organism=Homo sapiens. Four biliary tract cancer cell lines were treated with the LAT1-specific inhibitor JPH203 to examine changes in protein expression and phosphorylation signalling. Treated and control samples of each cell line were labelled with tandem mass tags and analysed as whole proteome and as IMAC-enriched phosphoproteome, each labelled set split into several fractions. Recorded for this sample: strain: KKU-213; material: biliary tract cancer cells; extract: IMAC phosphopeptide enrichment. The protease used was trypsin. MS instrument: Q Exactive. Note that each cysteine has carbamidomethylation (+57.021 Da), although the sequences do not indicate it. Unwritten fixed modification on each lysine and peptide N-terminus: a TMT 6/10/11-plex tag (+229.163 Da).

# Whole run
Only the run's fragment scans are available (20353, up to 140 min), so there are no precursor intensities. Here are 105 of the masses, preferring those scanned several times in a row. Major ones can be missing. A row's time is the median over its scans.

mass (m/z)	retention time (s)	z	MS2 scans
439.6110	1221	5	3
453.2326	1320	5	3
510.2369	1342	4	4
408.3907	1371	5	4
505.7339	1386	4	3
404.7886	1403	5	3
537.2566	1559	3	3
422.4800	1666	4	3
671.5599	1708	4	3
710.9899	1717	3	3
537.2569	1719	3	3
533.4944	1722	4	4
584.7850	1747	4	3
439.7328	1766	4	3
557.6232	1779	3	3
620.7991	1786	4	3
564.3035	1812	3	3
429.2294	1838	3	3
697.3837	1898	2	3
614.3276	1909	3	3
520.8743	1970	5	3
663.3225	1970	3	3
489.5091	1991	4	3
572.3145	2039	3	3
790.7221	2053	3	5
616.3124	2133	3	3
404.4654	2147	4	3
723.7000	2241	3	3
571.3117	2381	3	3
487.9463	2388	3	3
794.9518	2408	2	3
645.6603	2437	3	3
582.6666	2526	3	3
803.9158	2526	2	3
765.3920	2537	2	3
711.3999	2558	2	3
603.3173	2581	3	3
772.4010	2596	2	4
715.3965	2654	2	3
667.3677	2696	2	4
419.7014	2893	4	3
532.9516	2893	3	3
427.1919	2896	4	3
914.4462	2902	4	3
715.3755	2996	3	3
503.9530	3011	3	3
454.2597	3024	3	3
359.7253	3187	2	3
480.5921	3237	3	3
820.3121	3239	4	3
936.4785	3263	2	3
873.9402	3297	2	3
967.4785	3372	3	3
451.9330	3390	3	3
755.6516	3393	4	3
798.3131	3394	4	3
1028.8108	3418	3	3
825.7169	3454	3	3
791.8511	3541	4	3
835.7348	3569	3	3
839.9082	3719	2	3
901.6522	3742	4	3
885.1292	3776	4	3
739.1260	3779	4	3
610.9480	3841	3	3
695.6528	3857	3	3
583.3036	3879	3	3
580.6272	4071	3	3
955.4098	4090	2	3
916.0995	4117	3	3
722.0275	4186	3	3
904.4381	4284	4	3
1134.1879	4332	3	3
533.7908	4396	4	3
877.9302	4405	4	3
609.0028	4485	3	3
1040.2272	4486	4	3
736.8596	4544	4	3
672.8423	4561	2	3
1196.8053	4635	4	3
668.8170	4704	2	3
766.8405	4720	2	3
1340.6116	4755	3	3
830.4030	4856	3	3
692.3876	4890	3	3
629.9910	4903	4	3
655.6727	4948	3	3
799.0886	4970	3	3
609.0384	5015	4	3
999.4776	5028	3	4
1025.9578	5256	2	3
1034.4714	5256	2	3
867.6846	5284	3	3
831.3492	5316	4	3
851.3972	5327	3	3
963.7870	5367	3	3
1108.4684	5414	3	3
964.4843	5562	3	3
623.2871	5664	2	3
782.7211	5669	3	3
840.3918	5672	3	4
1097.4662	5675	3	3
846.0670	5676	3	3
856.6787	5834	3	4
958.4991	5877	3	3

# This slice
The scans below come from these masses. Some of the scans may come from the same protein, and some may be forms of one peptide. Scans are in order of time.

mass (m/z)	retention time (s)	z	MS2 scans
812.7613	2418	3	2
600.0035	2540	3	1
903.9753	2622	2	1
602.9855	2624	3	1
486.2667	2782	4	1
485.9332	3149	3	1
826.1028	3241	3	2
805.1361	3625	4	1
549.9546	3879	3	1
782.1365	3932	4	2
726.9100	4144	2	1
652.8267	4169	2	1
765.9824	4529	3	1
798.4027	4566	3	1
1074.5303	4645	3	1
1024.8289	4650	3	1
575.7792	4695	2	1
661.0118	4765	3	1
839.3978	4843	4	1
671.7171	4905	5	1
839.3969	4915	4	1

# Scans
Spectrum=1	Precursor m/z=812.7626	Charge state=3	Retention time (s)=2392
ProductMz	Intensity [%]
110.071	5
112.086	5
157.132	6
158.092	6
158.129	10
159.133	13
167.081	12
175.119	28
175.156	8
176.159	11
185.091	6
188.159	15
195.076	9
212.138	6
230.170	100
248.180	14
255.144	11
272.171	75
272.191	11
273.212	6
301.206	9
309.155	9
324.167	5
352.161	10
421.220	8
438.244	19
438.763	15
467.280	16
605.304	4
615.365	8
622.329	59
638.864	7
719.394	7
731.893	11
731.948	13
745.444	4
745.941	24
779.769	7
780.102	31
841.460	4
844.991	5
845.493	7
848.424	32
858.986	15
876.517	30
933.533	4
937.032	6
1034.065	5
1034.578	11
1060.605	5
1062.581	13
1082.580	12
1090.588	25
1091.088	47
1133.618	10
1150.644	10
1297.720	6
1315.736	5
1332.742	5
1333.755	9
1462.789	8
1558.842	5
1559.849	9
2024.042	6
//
Best match: SKSDGEAKPEPSPS[+79.9663]PR
Certainty: high
Interpreted peaks: y1 (175.119), y2 (272.171), b4 (876.517), b4++ (438.763), b5 (933.533), b6 (1062.581), b7 (1133.618), b8++ (745.941), b10++ (858.986), y1-NH3 (158.092), y2-NH3 (255.144), y4-H3PO4 (438.244), y6-H3PO4 (622.329), y8-H3PO4 (848.424), y10-H3PO4++ (638.864), y12-H3PO4 (1462.789), y12-H3PO4++ (731.893), b14-H3PO4++ (1034.065), precursor-H3PO4+++ (780.102), internal PS-H2O (167.081), internal PS (185.091), internal GEAK (615.365), immonium R-NH3 (112.086), cleaved tag (230.170)

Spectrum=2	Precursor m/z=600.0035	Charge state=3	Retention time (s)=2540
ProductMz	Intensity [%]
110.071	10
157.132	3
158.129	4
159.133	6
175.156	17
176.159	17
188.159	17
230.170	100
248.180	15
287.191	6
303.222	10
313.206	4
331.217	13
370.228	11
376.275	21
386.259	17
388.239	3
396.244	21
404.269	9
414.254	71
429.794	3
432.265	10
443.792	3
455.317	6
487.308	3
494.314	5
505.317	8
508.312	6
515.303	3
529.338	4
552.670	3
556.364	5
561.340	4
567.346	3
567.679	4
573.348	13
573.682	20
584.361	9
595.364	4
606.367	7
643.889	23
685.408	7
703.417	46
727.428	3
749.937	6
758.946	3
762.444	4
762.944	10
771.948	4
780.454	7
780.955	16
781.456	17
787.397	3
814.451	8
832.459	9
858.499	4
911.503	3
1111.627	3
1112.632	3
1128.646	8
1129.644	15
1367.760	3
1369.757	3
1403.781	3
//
Best match: TT[+79.9663]PKEPTEK
Certainty: high
Interpreted peaks: y1 (376.275), y2 (505.317), y3 (606.367), y4 (703.417), y5 (832.459), y6++ (595.364), y7++ (643.889), b1 (331.217), y2-H2O (487.308), y4-H2O (685.408), y5-H2O (814.451), b2-H3PO4 (414.254), a1 (303.222), precursor-H3PO4+++ (567.346), internal PKE (584.361), internal PKEPTE (911.503), cleaved tag (230.170), precursor-H3PO4+++ iso1 (567.679)

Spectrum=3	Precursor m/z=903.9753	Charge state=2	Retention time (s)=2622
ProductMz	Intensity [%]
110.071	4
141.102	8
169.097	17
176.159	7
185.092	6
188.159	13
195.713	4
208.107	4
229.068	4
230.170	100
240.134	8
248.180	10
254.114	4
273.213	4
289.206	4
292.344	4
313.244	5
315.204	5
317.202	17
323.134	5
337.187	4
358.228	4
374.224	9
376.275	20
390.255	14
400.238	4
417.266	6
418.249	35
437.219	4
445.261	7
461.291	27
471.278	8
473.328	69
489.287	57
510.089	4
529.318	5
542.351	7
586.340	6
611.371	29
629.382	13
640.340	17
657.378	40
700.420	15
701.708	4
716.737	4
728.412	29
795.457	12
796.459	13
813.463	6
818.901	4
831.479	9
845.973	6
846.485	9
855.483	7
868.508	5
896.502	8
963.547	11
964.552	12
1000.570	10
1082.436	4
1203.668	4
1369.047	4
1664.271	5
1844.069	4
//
Best match: STAPAAPAPSSS[+79.9663]PK
Certainty: high
Interpreted peaks: y1 (376.275), y2 (473.328), b1 (317.202), b2 (418.249), b3 (489.287), b4 (586.340), b5 (657.378), b6 (728.412), b8 (896.502), y3-H3PO4 (542.351), y4-H3PO4 (629.382), y6-H3PO4 (813.463), b2-H2O (400.238), b3-H2O (471.278), a1 (289.206), a2 (390.255), a3 (461.291), a6 (700.420), a8 (868.508), internal AP-CO (141.102), internal AP (169.097), internal PS (185.092), internal APA (240.134), internal PAAP (337.187), cleaved tag (230.170)

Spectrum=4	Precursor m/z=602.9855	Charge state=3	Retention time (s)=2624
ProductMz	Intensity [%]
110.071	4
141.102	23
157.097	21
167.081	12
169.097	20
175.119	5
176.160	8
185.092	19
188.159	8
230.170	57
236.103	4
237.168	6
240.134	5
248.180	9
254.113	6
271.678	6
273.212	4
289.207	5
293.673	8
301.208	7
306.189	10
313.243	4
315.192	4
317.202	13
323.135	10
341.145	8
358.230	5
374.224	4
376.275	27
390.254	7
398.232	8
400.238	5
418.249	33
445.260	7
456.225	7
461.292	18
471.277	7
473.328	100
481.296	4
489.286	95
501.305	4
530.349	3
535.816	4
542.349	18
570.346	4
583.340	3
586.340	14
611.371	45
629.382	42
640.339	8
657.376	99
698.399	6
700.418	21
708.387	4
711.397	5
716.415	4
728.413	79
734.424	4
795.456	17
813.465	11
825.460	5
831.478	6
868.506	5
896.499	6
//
The same neutral mass as scan 3, in a different charge state and at about the same time. Shared peaks include scan 3's b2, b3, b4, b5, b6, b8, y1 and y2.
Best match: STAPAAPAPSSS[+79.9663]PK
Certainty: very high
Interpreted peaks: y1 (376.275), y2 (473.328), y2++ (237.168), y6++ (456.225), b1 (317.202), b2 (418.249), b3 (489.286), b4 (586.340), b5 (657.376), b6 (728.413), b7 (825.460), b8 (896.499), y3-H3PO4 (542.349), y3-H3PO4++ (271.678), y4-H3PO4 (629.382), y4-H3PO4++ (315.192), y5-H3PO4 (716.415), y6-H3PO4 (813.465), b2-H2O (400.238), b3-H2O (471.277), a1 (289.207), a2 (390.254), a3 (461.292), a6 (700.418), a8 (868.506), internal AP-CO (141.102), internal PS-CO (157.097), internal PS-H2O (167.081), internal AP (169.097), internal PS (185.092), internal APA (240.134), cleaved tag (230.170)

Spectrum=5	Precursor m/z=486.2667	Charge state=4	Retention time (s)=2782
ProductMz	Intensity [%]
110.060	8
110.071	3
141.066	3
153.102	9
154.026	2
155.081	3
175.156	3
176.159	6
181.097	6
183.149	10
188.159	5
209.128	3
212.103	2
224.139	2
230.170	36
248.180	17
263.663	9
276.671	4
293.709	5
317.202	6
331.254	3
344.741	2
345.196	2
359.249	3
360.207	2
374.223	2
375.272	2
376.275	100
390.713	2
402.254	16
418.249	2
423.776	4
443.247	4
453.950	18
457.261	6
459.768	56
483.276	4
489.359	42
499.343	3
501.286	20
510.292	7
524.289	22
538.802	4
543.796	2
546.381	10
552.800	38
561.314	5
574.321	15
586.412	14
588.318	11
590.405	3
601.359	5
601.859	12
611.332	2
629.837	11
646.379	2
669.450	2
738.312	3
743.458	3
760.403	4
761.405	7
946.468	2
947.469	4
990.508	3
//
Best match: TKDDEGAT[+79.9663]PIK
Certainty: very high
Interpreted peaks: y1 (376.275), y2 (489.359), y3 (586.412), y3++ (293.709), b2++ (344.741), b3++ (402.254), b4++ (459.768), b5++ (524.289), b6++ (552.800), b7++ (588.318), y1-NH3 (359.249), y4-H3PO4 (669.450), b6-H2O++ (543.796), b8-H3PO4++ (629.837), cleaved tag (230.170)

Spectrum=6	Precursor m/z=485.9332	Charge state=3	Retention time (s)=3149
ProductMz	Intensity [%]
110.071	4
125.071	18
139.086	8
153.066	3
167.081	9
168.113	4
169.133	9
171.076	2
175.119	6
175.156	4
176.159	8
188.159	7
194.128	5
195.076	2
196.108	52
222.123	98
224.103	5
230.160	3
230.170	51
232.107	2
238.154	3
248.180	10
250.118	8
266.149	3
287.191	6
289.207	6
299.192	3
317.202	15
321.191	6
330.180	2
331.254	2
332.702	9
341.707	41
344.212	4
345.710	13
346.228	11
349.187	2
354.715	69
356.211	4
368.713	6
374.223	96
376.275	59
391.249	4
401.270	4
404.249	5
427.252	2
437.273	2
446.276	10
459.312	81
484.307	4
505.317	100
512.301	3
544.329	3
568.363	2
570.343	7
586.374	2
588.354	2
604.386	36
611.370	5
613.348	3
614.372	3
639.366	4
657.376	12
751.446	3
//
Best match: SGITS[+79.9663]PVEK
Certainty: high
Interpreted peaks: y1 (376.275), y2 (505.317), y3 (604.386), b1 (317.202), b2 (374.223), b4 (588.354), y3-H2O (586.374), b2-H2O (356.211), b4-H2O (570.343), b5-H3PO4 (657.376), a1 (289.207), a2 (346.228), a3 (459.312), cleaved tag (230.170)

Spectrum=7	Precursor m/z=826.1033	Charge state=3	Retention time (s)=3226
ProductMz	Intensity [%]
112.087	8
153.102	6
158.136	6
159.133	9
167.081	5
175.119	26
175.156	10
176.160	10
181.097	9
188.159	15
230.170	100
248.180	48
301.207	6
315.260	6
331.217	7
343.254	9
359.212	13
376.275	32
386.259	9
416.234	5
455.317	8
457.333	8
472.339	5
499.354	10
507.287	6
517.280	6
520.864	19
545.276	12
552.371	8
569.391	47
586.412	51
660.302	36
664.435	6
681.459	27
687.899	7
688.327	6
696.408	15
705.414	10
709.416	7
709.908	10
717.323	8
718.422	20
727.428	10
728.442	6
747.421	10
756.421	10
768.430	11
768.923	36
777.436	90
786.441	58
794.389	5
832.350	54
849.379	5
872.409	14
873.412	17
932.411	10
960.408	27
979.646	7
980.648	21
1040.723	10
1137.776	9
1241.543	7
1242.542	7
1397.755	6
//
Best match: EGEDGDQPTT[+79.9663]PPKPLK
Certainty: moderate
Other contenders: EGEDGDQPT[+79.9663]TPPKPLK, very low
Interpreted peaks for the leading candidate: y1 (376.275), y3 (586.412), y4++ (472.339), y5 (1040.723), y5++ (520.864), y6 (1137.776), y6++ (569.391), b1 (359.212), b2 (416.234), b3 (545.276), b4 (660.302), b5 (717.323), b6 (832.350), b7 (960.408), b10-H3PO4 (1241.543), a1 (331.217), a3 (517.280), a7 (932.411), internal PPK (552.371), cleaved tag (230.170), b10-H3PO4 iso1 (1242.542)

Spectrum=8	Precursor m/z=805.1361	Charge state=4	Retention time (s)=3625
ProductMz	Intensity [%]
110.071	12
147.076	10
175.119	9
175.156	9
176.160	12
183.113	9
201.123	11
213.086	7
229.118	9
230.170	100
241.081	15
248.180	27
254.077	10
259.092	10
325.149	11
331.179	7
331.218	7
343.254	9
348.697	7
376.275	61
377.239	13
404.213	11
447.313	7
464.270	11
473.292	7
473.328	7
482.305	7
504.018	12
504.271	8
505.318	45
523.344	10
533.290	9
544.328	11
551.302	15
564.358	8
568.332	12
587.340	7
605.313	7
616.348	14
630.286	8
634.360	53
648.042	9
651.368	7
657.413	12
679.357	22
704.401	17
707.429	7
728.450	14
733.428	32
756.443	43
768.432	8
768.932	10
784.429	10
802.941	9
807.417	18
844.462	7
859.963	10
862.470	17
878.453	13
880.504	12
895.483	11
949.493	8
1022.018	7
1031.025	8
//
Best match: FSSQQAATKQS[+79.9663]NASS[+79.9663]DVEVEEK
Certainty: low
Other contenders: FSSQQAATKQS[+79.9663]NAS[+79.9663]SDVEVEEK, low
Interpreted peaks for the leading candidate: y1 (376.275), y2 (505.318), y3 (634.360), y4 (733.428), y5 (862.470), b1 (377.239), b2 (464.270), b3 (551.302), b4 (679.357), b5 (807.417), b6 (878.453), b7 (949.493), b9++ (704.401), b10++ (768.432), y3-H2O (616.348), y5-H2O (844.462), b3-H2O (533.290), b11-H3PO4++ (802.941), b12-H3PO4++ (859.963), b13-H3PO4++ (895.483), a4 (651.368), internal VE-CO (201.123), internal VE (229.118), internal EE-H2O (241.081), internal EE (259.092), cleaved tag (230.170), b10++ iso1 (768.932)

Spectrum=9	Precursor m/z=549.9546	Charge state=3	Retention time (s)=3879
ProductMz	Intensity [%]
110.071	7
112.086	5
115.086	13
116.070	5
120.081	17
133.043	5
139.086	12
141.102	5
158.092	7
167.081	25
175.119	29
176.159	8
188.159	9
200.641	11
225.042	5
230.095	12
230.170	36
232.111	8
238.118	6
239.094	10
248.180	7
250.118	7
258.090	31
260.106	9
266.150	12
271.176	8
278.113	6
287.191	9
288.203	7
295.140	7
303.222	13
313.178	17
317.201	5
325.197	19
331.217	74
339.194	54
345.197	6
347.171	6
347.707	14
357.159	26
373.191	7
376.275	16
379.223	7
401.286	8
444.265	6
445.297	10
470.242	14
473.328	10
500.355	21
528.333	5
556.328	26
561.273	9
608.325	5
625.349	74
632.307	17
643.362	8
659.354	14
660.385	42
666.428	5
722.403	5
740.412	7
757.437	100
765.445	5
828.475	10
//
Best match: TPQS[+79.9663]PAPCVLLR
Certainty: very high
Interpreted peaks: y1 (175.119), y2 (288.203), y3 (401.286), y4 (500.355), y5 (660.385), y6 (757.437), y6++ (379.223), y7 (828.475), b1 (331.217), b3 (556.328), y1-NH3 (158.092), y2-NH3 (271.176), y5-NH3 (643.362), y6-NH3 (740.412), b4-H3PO4 (625.349), b5-H3PO4 (722.403), a1 (303.222), a3 (528.333), internal PC-CO (230.095), internal CV-CO (232.111), internal PC (258.090), internal CV (260.106), internal PAP (266.150), internal PCV (357.159), internal CVL (373.191), internal PCVL (470.242), immonium R-NH3 (112.086), immonium C(cam) (133.043), cleaved tag (230.170)

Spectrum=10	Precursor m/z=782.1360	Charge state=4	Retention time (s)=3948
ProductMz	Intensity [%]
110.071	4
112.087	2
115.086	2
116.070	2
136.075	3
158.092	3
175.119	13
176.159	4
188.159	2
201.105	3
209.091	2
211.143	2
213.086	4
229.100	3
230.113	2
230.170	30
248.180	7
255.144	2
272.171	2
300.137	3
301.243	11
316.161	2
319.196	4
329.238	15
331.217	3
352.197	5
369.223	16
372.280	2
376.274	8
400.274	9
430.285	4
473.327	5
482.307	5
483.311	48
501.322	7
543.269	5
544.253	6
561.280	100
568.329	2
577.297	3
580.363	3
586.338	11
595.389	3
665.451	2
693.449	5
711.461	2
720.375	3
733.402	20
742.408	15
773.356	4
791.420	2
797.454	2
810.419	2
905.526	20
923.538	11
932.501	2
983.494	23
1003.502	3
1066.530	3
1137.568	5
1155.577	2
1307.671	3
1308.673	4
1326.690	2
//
Best match: TVSS[+79.9663]PPTSPRPGSAATVS[+79.9663]ASTSNIIPPR picked at isotope +1
Certainty: very low
Other contenders: TVSS[+79.9663]PPTSPRPGSAATVSAS[+79.9663]TSNIIPPR picked at isotope +1, very low; TVSS[+79.9663]PPTSPRPGS[+79.9663]AATVSASTSNIIPPR picked at isotope +1, very low; TVSS[+79.9663]PPTSPRPGSAAT[+79.9663]VSASTSNIIPPR picked at isotope +1, very low
Interpreted peaks for the leading candidate: y1 (175.119), y2 (272.171), y3 (369.223), y4 (482.307), y5 (595.389), b1 (331.217), b2 (430.285), y1-NH3 (158.092), y2-NH3 (255.144), y3-NH3 (352.197), y19-H3PO4++ (932.501), b4-H3PO4 (586.338), immonium R-NH3 (112.087), cleaved tag (230.170)

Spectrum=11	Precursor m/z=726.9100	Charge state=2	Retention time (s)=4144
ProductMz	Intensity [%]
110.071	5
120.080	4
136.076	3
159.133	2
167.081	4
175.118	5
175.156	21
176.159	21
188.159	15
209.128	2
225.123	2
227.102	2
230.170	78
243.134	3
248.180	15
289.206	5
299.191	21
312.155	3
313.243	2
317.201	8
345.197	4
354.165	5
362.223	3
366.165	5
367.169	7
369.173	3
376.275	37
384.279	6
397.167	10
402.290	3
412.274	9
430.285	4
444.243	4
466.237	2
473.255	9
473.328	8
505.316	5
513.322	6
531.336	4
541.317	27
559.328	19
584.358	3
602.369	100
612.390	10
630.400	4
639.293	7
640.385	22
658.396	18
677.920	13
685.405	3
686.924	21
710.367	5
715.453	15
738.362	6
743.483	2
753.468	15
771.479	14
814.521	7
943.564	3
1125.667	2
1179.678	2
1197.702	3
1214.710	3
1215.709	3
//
Best match: S[+79.9663]LEVIPEK
Certainty: very high
Interpreted peaks: y1 (376.275), y2 (505.316), y3 (602.369), y4 (715.453), y5 (814.521), y6 (943.564), b1 (397.167), b3 (639.293), b4 (738.362), y3-H2O (584.358), b2-H3PO4 (412.274), b3-H3PO4 (541.317), b4-H3PO4 (640.385), b5-H3PO4 (753.468), a1 (369.173), a4 (710.367), precursor-H3PO4++ (677.920), internal LE-H2O (225.123), internal PE (227.102), internal LE (243.134), cleaved tag (230.170)

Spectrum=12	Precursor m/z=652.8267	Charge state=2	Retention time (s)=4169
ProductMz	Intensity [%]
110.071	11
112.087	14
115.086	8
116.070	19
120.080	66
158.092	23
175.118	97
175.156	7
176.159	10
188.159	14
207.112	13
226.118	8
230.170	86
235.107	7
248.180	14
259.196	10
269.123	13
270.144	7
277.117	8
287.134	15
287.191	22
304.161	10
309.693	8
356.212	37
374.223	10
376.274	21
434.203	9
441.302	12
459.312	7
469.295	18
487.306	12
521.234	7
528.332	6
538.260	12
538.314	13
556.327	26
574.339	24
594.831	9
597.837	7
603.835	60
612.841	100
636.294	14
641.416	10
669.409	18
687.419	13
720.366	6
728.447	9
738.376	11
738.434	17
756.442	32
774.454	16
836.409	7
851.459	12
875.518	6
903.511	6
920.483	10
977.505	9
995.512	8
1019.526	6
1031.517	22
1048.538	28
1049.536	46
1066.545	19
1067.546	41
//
Best match: GS[+79.9663]LSLSFER
Certainty: high
Interpreted peaks: y1 (175.118), y2 (304.161), y4 (538.260), y6 (738.376), y7 (851.459), b1 (287.191), y1-NH3 (158.092), y2-NH3 (287.134), y3-NH3 (434.203), y4-NH3 (521.234), y6-H2O (720.366), y8-H3PO4 (920.483), b2-H3PO4 (356.212), b3-H3PO4 (469.295), b4-H3PO4 (556.327), b4-H2O (636.294), b5-H3PO4 (669.409), b6-H3PO4 (756.442), b6-H2O (836.409), b7-H3PO4 (903.511), a1 (259.196), precursor-H3PO4++ (603.835), internal SF-CO (207.112), internal SF (235.107), internal FE (277.117), immonium R-NH3 (112.087), immonium F (120.080), cleaved tag (230.170)

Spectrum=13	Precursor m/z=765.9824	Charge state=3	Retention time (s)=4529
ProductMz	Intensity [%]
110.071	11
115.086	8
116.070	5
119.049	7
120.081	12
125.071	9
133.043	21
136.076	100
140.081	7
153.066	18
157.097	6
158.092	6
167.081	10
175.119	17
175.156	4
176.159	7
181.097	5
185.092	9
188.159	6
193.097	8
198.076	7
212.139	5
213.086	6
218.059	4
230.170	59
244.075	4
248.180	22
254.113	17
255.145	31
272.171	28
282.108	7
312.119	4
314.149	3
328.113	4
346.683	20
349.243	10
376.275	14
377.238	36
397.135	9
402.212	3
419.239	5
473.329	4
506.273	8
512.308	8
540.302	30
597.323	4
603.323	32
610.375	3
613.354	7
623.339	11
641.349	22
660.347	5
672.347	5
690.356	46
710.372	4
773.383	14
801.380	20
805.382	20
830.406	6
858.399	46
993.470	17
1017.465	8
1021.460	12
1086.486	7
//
Best match: FYTCGYCT[+79.9663]EDSPSFPR
Certainty: very high
Interpreted peaks: y1 (175.119), y2 (272.171), y3 (419.239), y4 (506.273), y5 (603.323), y6 (690.356), y7 (805.382), b1 (377.238), b2 (540.302), b3 (641.349), b4 (801.380), b5 (858.399), b6 (1021.460), y1-NH3 (158.092), y2-NH3 (255.145), y3-NH3 (402.212), y6-H2O (672.347), y9-H3PO4 (1017.465), b3-H2O (623.339), a1 (349.243), a2 (512.308), a3 (613.354), a4 (773.383), a5 (830.406), a6 (993.470), internal SP-CO (157.097), internal SP-H2O (167.081), internal SP (185.092), internal CG (218.059), immonium F (120.081), immonium C(cam) (133.043), immonium Y (136.076), cleaved tag (230.170)

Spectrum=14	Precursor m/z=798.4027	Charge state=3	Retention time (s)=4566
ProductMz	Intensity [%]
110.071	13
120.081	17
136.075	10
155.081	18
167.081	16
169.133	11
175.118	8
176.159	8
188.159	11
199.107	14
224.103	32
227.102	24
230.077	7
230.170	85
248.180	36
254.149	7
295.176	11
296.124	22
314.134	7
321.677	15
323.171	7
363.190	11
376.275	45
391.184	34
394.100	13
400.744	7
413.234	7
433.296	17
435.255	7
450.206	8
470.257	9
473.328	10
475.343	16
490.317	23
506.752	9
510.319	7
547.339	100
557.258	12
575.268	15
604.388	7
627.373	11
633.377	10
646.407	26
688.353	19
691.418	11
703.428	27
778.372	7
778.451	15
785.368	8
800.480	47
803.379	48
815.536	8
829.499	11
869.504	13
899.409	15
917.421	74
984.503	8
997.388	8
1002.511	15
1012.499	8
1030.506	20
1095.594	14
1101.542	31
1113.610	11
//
Best match: CPS[+79.9663]LDN[+0.9840]LAVPESPGVGGGK
Certainty: high
Interpreted peaks: y1 (376.275), y2 (433.296), y3 (490.317), y4 (547.339), y5 (646.407), y6 (703.428), y7 (800.480), y7++ (400.744), y10 (1113.610), b6 (997.388), y8-H2O (869.504), y8-H2O++ (435.255), y10-H2O (1095.594), b6-H3PO4 (899.409), b7-H3PO4 (1012.499), internal PGV (254.149), internal PES-H2O (296.124), internal PES (314.134), cleaved tag (230.170)

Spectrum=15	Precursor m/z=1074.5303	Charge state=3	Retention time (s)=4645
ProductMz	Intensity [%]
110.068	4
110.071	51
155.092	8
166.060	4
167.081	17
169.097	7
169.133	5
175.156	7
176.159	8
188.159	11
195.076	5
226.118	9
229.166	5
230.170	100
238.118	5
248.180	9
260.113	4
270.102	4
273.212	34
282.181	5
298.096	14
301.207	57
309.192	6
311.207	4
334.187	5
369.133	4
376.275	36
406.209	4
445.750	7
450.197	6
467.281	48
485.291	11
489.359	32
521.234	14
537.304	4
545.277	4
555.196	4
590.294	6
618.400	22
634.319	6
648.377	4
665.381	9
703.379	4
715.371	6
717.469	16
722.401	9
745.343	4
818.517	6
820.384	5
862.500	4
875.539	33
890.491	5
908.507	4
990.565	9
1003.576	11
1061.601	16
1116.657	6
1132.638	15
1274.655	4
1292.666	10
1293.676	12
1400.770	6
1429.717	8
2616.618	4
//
Best match: APS[+79.9663]PTGPALISGAS[+79.9663]PVHCAADGTVELK
Certainty: low
Other contenders: APSPT[+79.9663]GPALISGAS[+79.9663]PVHCAADGTVELK, very low; APS[+79.9663]PTGPALIS[+79.9663]GASPVHCAADGTVELK, very low; APSPT[+79.9663]GPALIS[+79.9663]GASPVHCAADGTVELK, very low
Interpreted peaks for the leading candidate: y1 (376.275), y2 (489.359), y3 (618.400), y4 (717.469), y5 (818.517), y6 (875.539), y7 (990.565), y8 (1061.601), y9 (1132.638), y10 (1292.666), y11++ (715.371), b1 (301.207), b6 (820.384), b13 (1429.717), y10-H2O (1274.655), b3-H3PO4 (467.281), b5-H3PO4 (665.381), b5-H2O (745.343), b6-H3PO4 (722.401), b8-H3PO4 (890.491), b9-H3PO4 (1003.576), b10-H3PO4 (1116.657), a1 (273.212), internal PA (169.097), internal GPA (226.118), internal HC-CO (270.102), internal PAL (282.181), internal HC (298.096), internal PVH (334.187), internal HCA (369.133), internal PTGPAL (537.304), immonium H (110.071), cleaved tag (230.170), y10 iso1 (1293.676)

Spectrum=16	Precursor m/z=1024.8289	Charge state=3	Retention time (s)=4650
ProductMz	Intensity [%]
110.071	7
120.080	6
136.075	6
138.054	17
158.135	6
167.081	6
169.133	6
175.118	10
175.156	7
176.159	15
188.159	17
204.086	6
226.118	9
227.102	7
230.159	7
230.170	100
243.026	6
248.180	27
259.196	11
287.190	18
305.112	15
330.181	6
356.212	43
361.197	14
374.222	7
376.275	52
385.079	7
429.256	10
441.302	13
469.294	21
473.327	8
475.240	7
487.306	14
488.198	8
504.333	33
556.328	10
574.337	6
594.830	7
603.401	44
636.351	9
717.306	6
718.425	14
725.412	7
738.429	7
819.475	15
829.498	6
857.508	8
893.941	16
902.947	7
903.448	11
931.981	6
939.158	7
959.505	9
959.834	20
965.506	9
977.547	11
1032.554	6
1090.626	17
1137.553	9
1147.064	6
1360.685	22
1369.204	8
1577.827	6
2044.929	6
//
Best match: GSLSLS[+79.9663]FEREPS[+79.9663]TSDLGTTDVQK
Certainty: very low
Other contenders: GSLSLS[+79.9663]FEREPSTS[+79.9663]DLGTTDVQK, very low; GSLSLS[+79.9663]FEREPST[+79.9663]SDLGTTDVQK, very low; GS[+79.9663]LSLSFEREPS[+79.9663]TSDLGTTDVQK, very low
Interpreted peaks for the leading candidate: y1 (376.275), y2 (504.333), y3 (603.401), y4 (718.425), y5 (819.475), y7 (977.547), y8 (1090.626), b1 (287.190), b2 (374.222), b3 (487.306), b4 (574.337), b2-H2O (356.212), b3-H2O (469.294), b4-H2O (556.328), b8-H3PO4 (1032.554), b9-H3PO4++ (594.830), a1 (259.196), immonium F (120.080), cleaved tag (230.170)

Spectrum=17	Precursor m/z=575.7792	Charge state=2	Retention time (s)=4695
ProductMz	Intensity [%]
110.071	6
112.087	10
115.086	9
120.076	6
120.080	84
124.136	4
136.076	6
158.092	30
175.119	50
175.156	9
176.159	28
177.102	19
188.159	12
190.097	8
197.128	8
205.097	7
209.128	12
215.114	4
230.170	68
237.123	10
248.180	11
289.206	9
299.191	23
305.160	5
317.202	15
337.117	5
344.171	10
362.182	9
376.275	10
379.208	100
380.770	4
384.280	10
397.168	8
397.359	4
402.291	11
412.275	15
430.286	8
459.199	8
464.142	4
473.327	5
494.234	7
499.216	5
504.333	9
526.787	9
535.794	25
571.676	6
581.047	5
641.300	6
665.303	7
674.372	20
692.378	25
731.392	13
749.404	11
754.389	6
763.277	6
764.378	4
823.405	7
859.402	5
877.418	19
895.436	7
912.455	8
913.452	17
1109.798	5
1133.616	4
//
Best match: S[+79.9663]IFDGFR
Certainty: very high
Interpreted peaks: y1 (175.119), y3 (379.208), y4 (494.234), y5 (641.300), y6 (754.389), b1 (397.168), y1-NH3 (158.092), y2-NH3 (305.160), y3-NH3 (362.182), b2-H3PO4 (412.275), b4-H3PO4 (674.372), b5-H3PO4 (731.392), precursor-H3PO4++ (526.787), internal GF-CO (177.102), internal GF (205.097), immonium R-NH3 (112.087), immonium F (120.080), cleaved tag (230.170)

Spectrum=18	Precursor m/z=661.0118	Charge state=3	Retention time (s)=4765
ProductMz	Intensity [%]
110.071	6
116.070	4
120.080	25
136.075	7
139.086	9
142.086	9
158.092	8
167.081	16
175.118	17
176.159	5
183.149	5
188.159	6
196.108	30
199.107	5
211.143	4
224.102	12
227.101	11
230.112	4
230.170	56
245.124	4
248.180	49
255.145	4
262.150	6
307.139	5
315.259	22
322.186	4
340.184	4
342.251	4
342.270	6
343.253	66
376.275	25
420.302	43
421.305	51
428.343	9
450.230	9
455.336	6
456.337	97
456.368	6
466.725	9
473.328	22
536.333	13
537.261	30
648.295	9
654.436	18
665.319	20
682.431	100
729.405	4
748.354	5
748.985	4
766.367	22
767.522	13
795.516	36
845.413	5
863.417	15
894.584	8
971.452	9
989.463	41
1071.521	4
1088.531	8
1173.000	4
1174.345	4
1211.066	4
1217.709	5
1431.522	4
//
Best match: IIPELVGS[+79.9663]PTQSTSSR
Certainty: very high
Interpreted peaks: y1 (175.118), y2 (262.150), y4 (450.230), y5 (537.261), y6 (665.319), y7 (766.367), y8 (863.417), b1 (343.253), b2 (456.337), b4 (682.431), b5 (795.516), b6 (894.584), y1-NH3 (158.092), y2-NH3 (245.124), y6-NH3 (648.295), y7-H2O (748.354), y8-H2O (845.413), y9-H3PO4++ (466.725), y10-H3PO4 (989.463), y11-H3PO4 (1088.531), a1 (315.259), a2 (428.343), a4 (654.436), a5 (767.522), internal IP-CO (183.149), internal PT (199.107), internal IP (211.143), internal PE (227.101), internal TQ (230.112), internal IPE (340.184), cleaved tag (230.170)

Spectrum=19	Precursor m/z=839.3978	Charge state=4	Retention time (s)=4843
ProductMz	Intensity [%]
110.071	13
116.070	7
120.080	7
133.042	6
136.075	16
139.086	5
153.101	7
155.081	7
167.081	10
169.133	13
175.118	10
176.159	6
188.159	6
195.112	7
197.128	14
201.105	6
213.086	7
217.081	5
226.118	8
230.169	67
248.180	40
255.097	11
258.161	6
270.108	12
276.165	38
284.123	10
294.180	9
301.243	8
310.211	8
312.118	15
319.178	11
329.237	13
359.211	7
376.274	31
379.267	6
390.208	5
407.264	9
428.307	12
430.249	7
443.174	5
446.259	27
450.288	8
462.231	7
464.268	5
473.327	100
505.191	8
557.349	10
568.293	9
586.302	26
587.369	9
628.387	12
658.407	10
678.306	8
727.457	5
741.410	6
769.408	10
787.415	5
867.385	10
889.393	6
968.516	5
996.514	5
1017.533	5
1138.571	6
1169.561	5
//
Best match: FSPPEPGDT[+79.9663]PTDEPDALYVACQGQPK
Certainty: very low
Other contenders: FSPPEPGDTPTDEPDALY[+79.9663]VACQGQPK, very low; FS[+79.9663]PPEPGDTPTDEPDALYVACQGQPK, very low
Interpreted peaks for the leading candidate: y1 (376.274), y2 (473.327), y4 (658.407), y7 (1017.533), b2 (464.268), b5 (787.415), b2-H2O (446.259), b5-H2O (769.408), internal PGD (270.108), internal EPG (284.123), internal PTDE (443.174), immonium F (120.080), immonium C(cam) (133.042), immonium Y (136.075), cleaved tag (230.169)

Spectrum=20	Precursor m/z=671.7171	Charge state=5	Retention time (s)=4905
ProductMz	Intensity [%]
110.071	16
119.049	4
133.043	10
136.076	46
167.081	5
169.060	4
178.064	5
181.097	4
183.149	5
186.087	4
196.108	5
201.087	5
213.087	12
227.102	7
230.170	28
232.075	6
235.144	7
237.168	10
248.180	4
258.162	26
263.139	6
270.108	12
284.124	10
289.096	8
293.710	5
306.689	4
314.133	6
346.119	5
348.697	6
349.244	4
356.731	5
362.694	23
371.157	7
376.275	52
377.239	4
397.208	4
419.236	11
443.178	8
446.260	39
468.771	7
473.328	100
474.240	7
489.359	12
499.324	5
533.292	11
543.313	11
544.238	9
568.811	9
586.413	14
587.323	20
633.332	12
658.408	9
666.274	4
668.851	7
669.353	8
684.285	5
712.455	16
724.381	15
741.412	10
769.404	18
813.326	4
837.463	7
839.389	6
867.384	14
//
Best match: FS[+79.9663]PPEPGDTPTDEPDALYVACQGQPK
Certainty: high
Interpreted peaks: y1 (376.275), y2 (473.328), y2++ (237.168), y4 (658.408), b1 (377.239), b2 (544.238), b5 (867.384), b2-H3PO4 (446.260), b3-H3PO4 (543.313), b5-H3PO4 (769.404), a1 (349.244), a5 (839.389), internal QG (186.087), internal PD (213.087), internal PE (227.102), internal AC (232.075), internal YV-CO (235.144), internal YV (263.139), internal PGD (270.108), internal EPG (284.124), internal CQ (289.096), internal DTP (314.133), internal CQG (346.119), internal PGDT (371.157), internal PDAL (397.208), internal PTDE (443.178), immonium C(cam) (133.043), immonium Y (136.076), cleaved tag (230.170)

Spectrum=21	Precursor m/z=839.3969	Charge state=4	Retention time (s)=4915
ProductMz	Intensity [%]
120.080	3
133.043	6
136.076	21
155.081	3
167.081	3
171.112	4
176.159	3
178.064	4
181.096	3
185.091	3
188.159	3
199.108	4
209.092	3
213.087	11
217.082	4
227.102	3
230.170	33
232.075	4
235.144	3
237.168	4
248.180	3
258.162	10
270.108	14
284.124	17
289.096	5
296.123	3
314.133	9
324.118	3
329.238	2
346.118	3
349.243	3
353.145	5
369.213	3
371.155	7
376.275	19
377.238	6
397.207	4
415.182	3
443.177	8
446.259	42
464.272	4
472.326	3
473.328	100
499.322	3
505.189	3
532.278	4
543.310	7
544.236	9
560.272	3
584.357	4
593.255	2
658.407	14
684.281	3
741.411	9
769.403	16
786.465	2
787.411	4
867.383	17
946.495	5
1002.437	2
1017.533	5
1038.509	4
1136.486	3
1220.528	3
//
Same neutral mass as scan 20, at another charge and at about the same time. The peaks in common include scan 20's b1, b2, b5, y1, y2, y2++ and y4.
Best match: FS[+79.9663]PPEPGDTPTDEPDALYVACQGQPK
Certainty: high
Interpreted peaks: y1 (376.275), y2 (473.328), y2++ (237.168), y4 (658.407), y5 (786.465), y6 (946.495), y7 (1017.533), b1 (377.238), b2 (544.236), b5 (867.383), b8 (1136.486), y3-NH3 (584.357), b2-H3PO4 (446.259), b3-H3PO4 (543.310), b5-H3PO4 (769.403), b8-H3PO4 (1038.509), a1 (349.243), internal PG (155.081), internal VA (171.112), internal TP-H2O (181.096), internal PD-CO (185.091), internal TP (199.108), internal PE-H2O (209.092), internal PD (213.087), internal DT (217.082), internal PE (227.102), internal AC (232.075), internal PGD (270.108), internal EPG (284.124), internal CQ (289.096), internal DTP-H2O (296.123), internal DTP (314.133), internal CQG (346.118), internal PGDT (371.155), internal PDAL (397.207), internal DTPT (415.182), internal PTDE (443.177), internal PDALY (560.272), internal PPEPGD (593.255), immonium F (120.080), immonium C(cam) (133.043), immonium Y (136.076), cleaved tag (230.170)

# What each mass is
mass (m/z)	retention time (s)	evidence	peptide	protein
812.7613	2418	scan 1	SKSDGEAKPEPSPS[+79.9663]PR	DNMT1
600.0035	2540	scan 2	TT[+79.9663]PKEPTEK	DNMT1
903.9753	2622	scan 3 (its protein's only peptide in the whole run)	STAPAAPAPSSS[+79.9663]PK	ZNF592 (rests on one peptide)
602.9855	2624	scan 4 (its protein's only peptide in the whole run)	STAPAAPAPSSS[+79.9663]PK	ZNF592 (rests on one peptide)
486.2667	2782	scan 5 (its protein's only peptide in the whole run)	TKDDEGAT[+79.9663]PIK	USP34 (rests on one peptide)
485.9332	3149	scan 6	SGITS[+79.9663]PVEK	KMT2D
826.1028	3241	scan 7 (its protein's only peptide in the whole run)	EGEDGDQPTT[+79.9663]PPKPLK (site uncertain)	LIG1 (rests on one peptide)
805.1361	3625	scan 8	FSSQQAATKQS[+79.9663]NASS[+79.9663]DVEVEEK (site uncertain)	PSIP1
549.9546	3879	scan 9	TPQS[+79.9663]PAPCVLLR	FHOD1
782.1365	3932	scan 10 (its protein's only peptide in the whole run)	TVSS[+79.9663]PPTSPRPGSAATVS[+79.9663]ASTSNIIPPR picked at isotope +1 (only a guess)	SRP72, if the peptide is right (rests on one peptide)
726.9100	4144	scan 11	S[+79.9663]LEVIPEK	PLCL2
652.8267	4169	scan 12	GS[+79.9663]LSLSFER	RIPK4
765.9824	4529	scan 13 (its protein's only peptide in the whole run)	FYTCGYCT[+79.9663]EDSPSFPR	ZNF592 (rests on one peptide)
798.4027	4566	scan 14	CPS[+79.9663]LDN[+0.9840]LAVPESPGVGGGK	KMT2D
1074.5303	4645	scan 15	APS[+79.9663]PTGPALISGAS[+79.9663]PVHCAADGTVELK (site uncertain)	ASXL2
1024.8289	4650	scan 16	GSLSLS[+79.9663]FEREPS[+79.9663]TSDLGTTDVQK (only a guess)	RIPK4, if the peptide is right
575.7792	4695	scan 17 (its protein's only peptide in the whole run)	S[+79.9663]IFDGFR	UBXN7 (rests on one peptide)
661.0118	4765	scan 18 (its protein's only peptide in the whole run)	IIPELVGS[+79.9663]PTQSTSSR	BRWD1 (rests on one peptide)
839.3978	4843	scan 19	FSPPEPGDT[+79.9663]PTDEPDALYVACQGQPK (only a guess)	KMT2D, if the peptide is right
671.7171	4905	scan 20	FS[+79.9663]PPEPGDTPTDEPDALYVACQGQPK	KMT2D
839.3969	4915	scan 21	FS[+79.9663]PPEPGDTPTDEPDALYVACQGQPK	KMT2D

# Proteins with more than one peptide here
- Scans 1 and 2: 2 peptides of DNA (cytosine-5)-methyltransferase 1 (DNMT1, P26358). These scans cover residues 141-156 and 327-335 of its 1616 residues.
- Scans 3, 4 and 13: 2 peptides of Zinc finger protein 592 (ZNF592, Q92610). These scans cover residues 669-682 and 1042-1057 of its 1267 residues.
- Scans 6, 14, 20 and 21: 3 peptides of Histone-lysine N-methyltransferase 2D (KMT2D, O14686). These scans cover residues 372-397, 2249-2267 and 2636-2644 of its 5537 residues. Scan 19 may belong here too.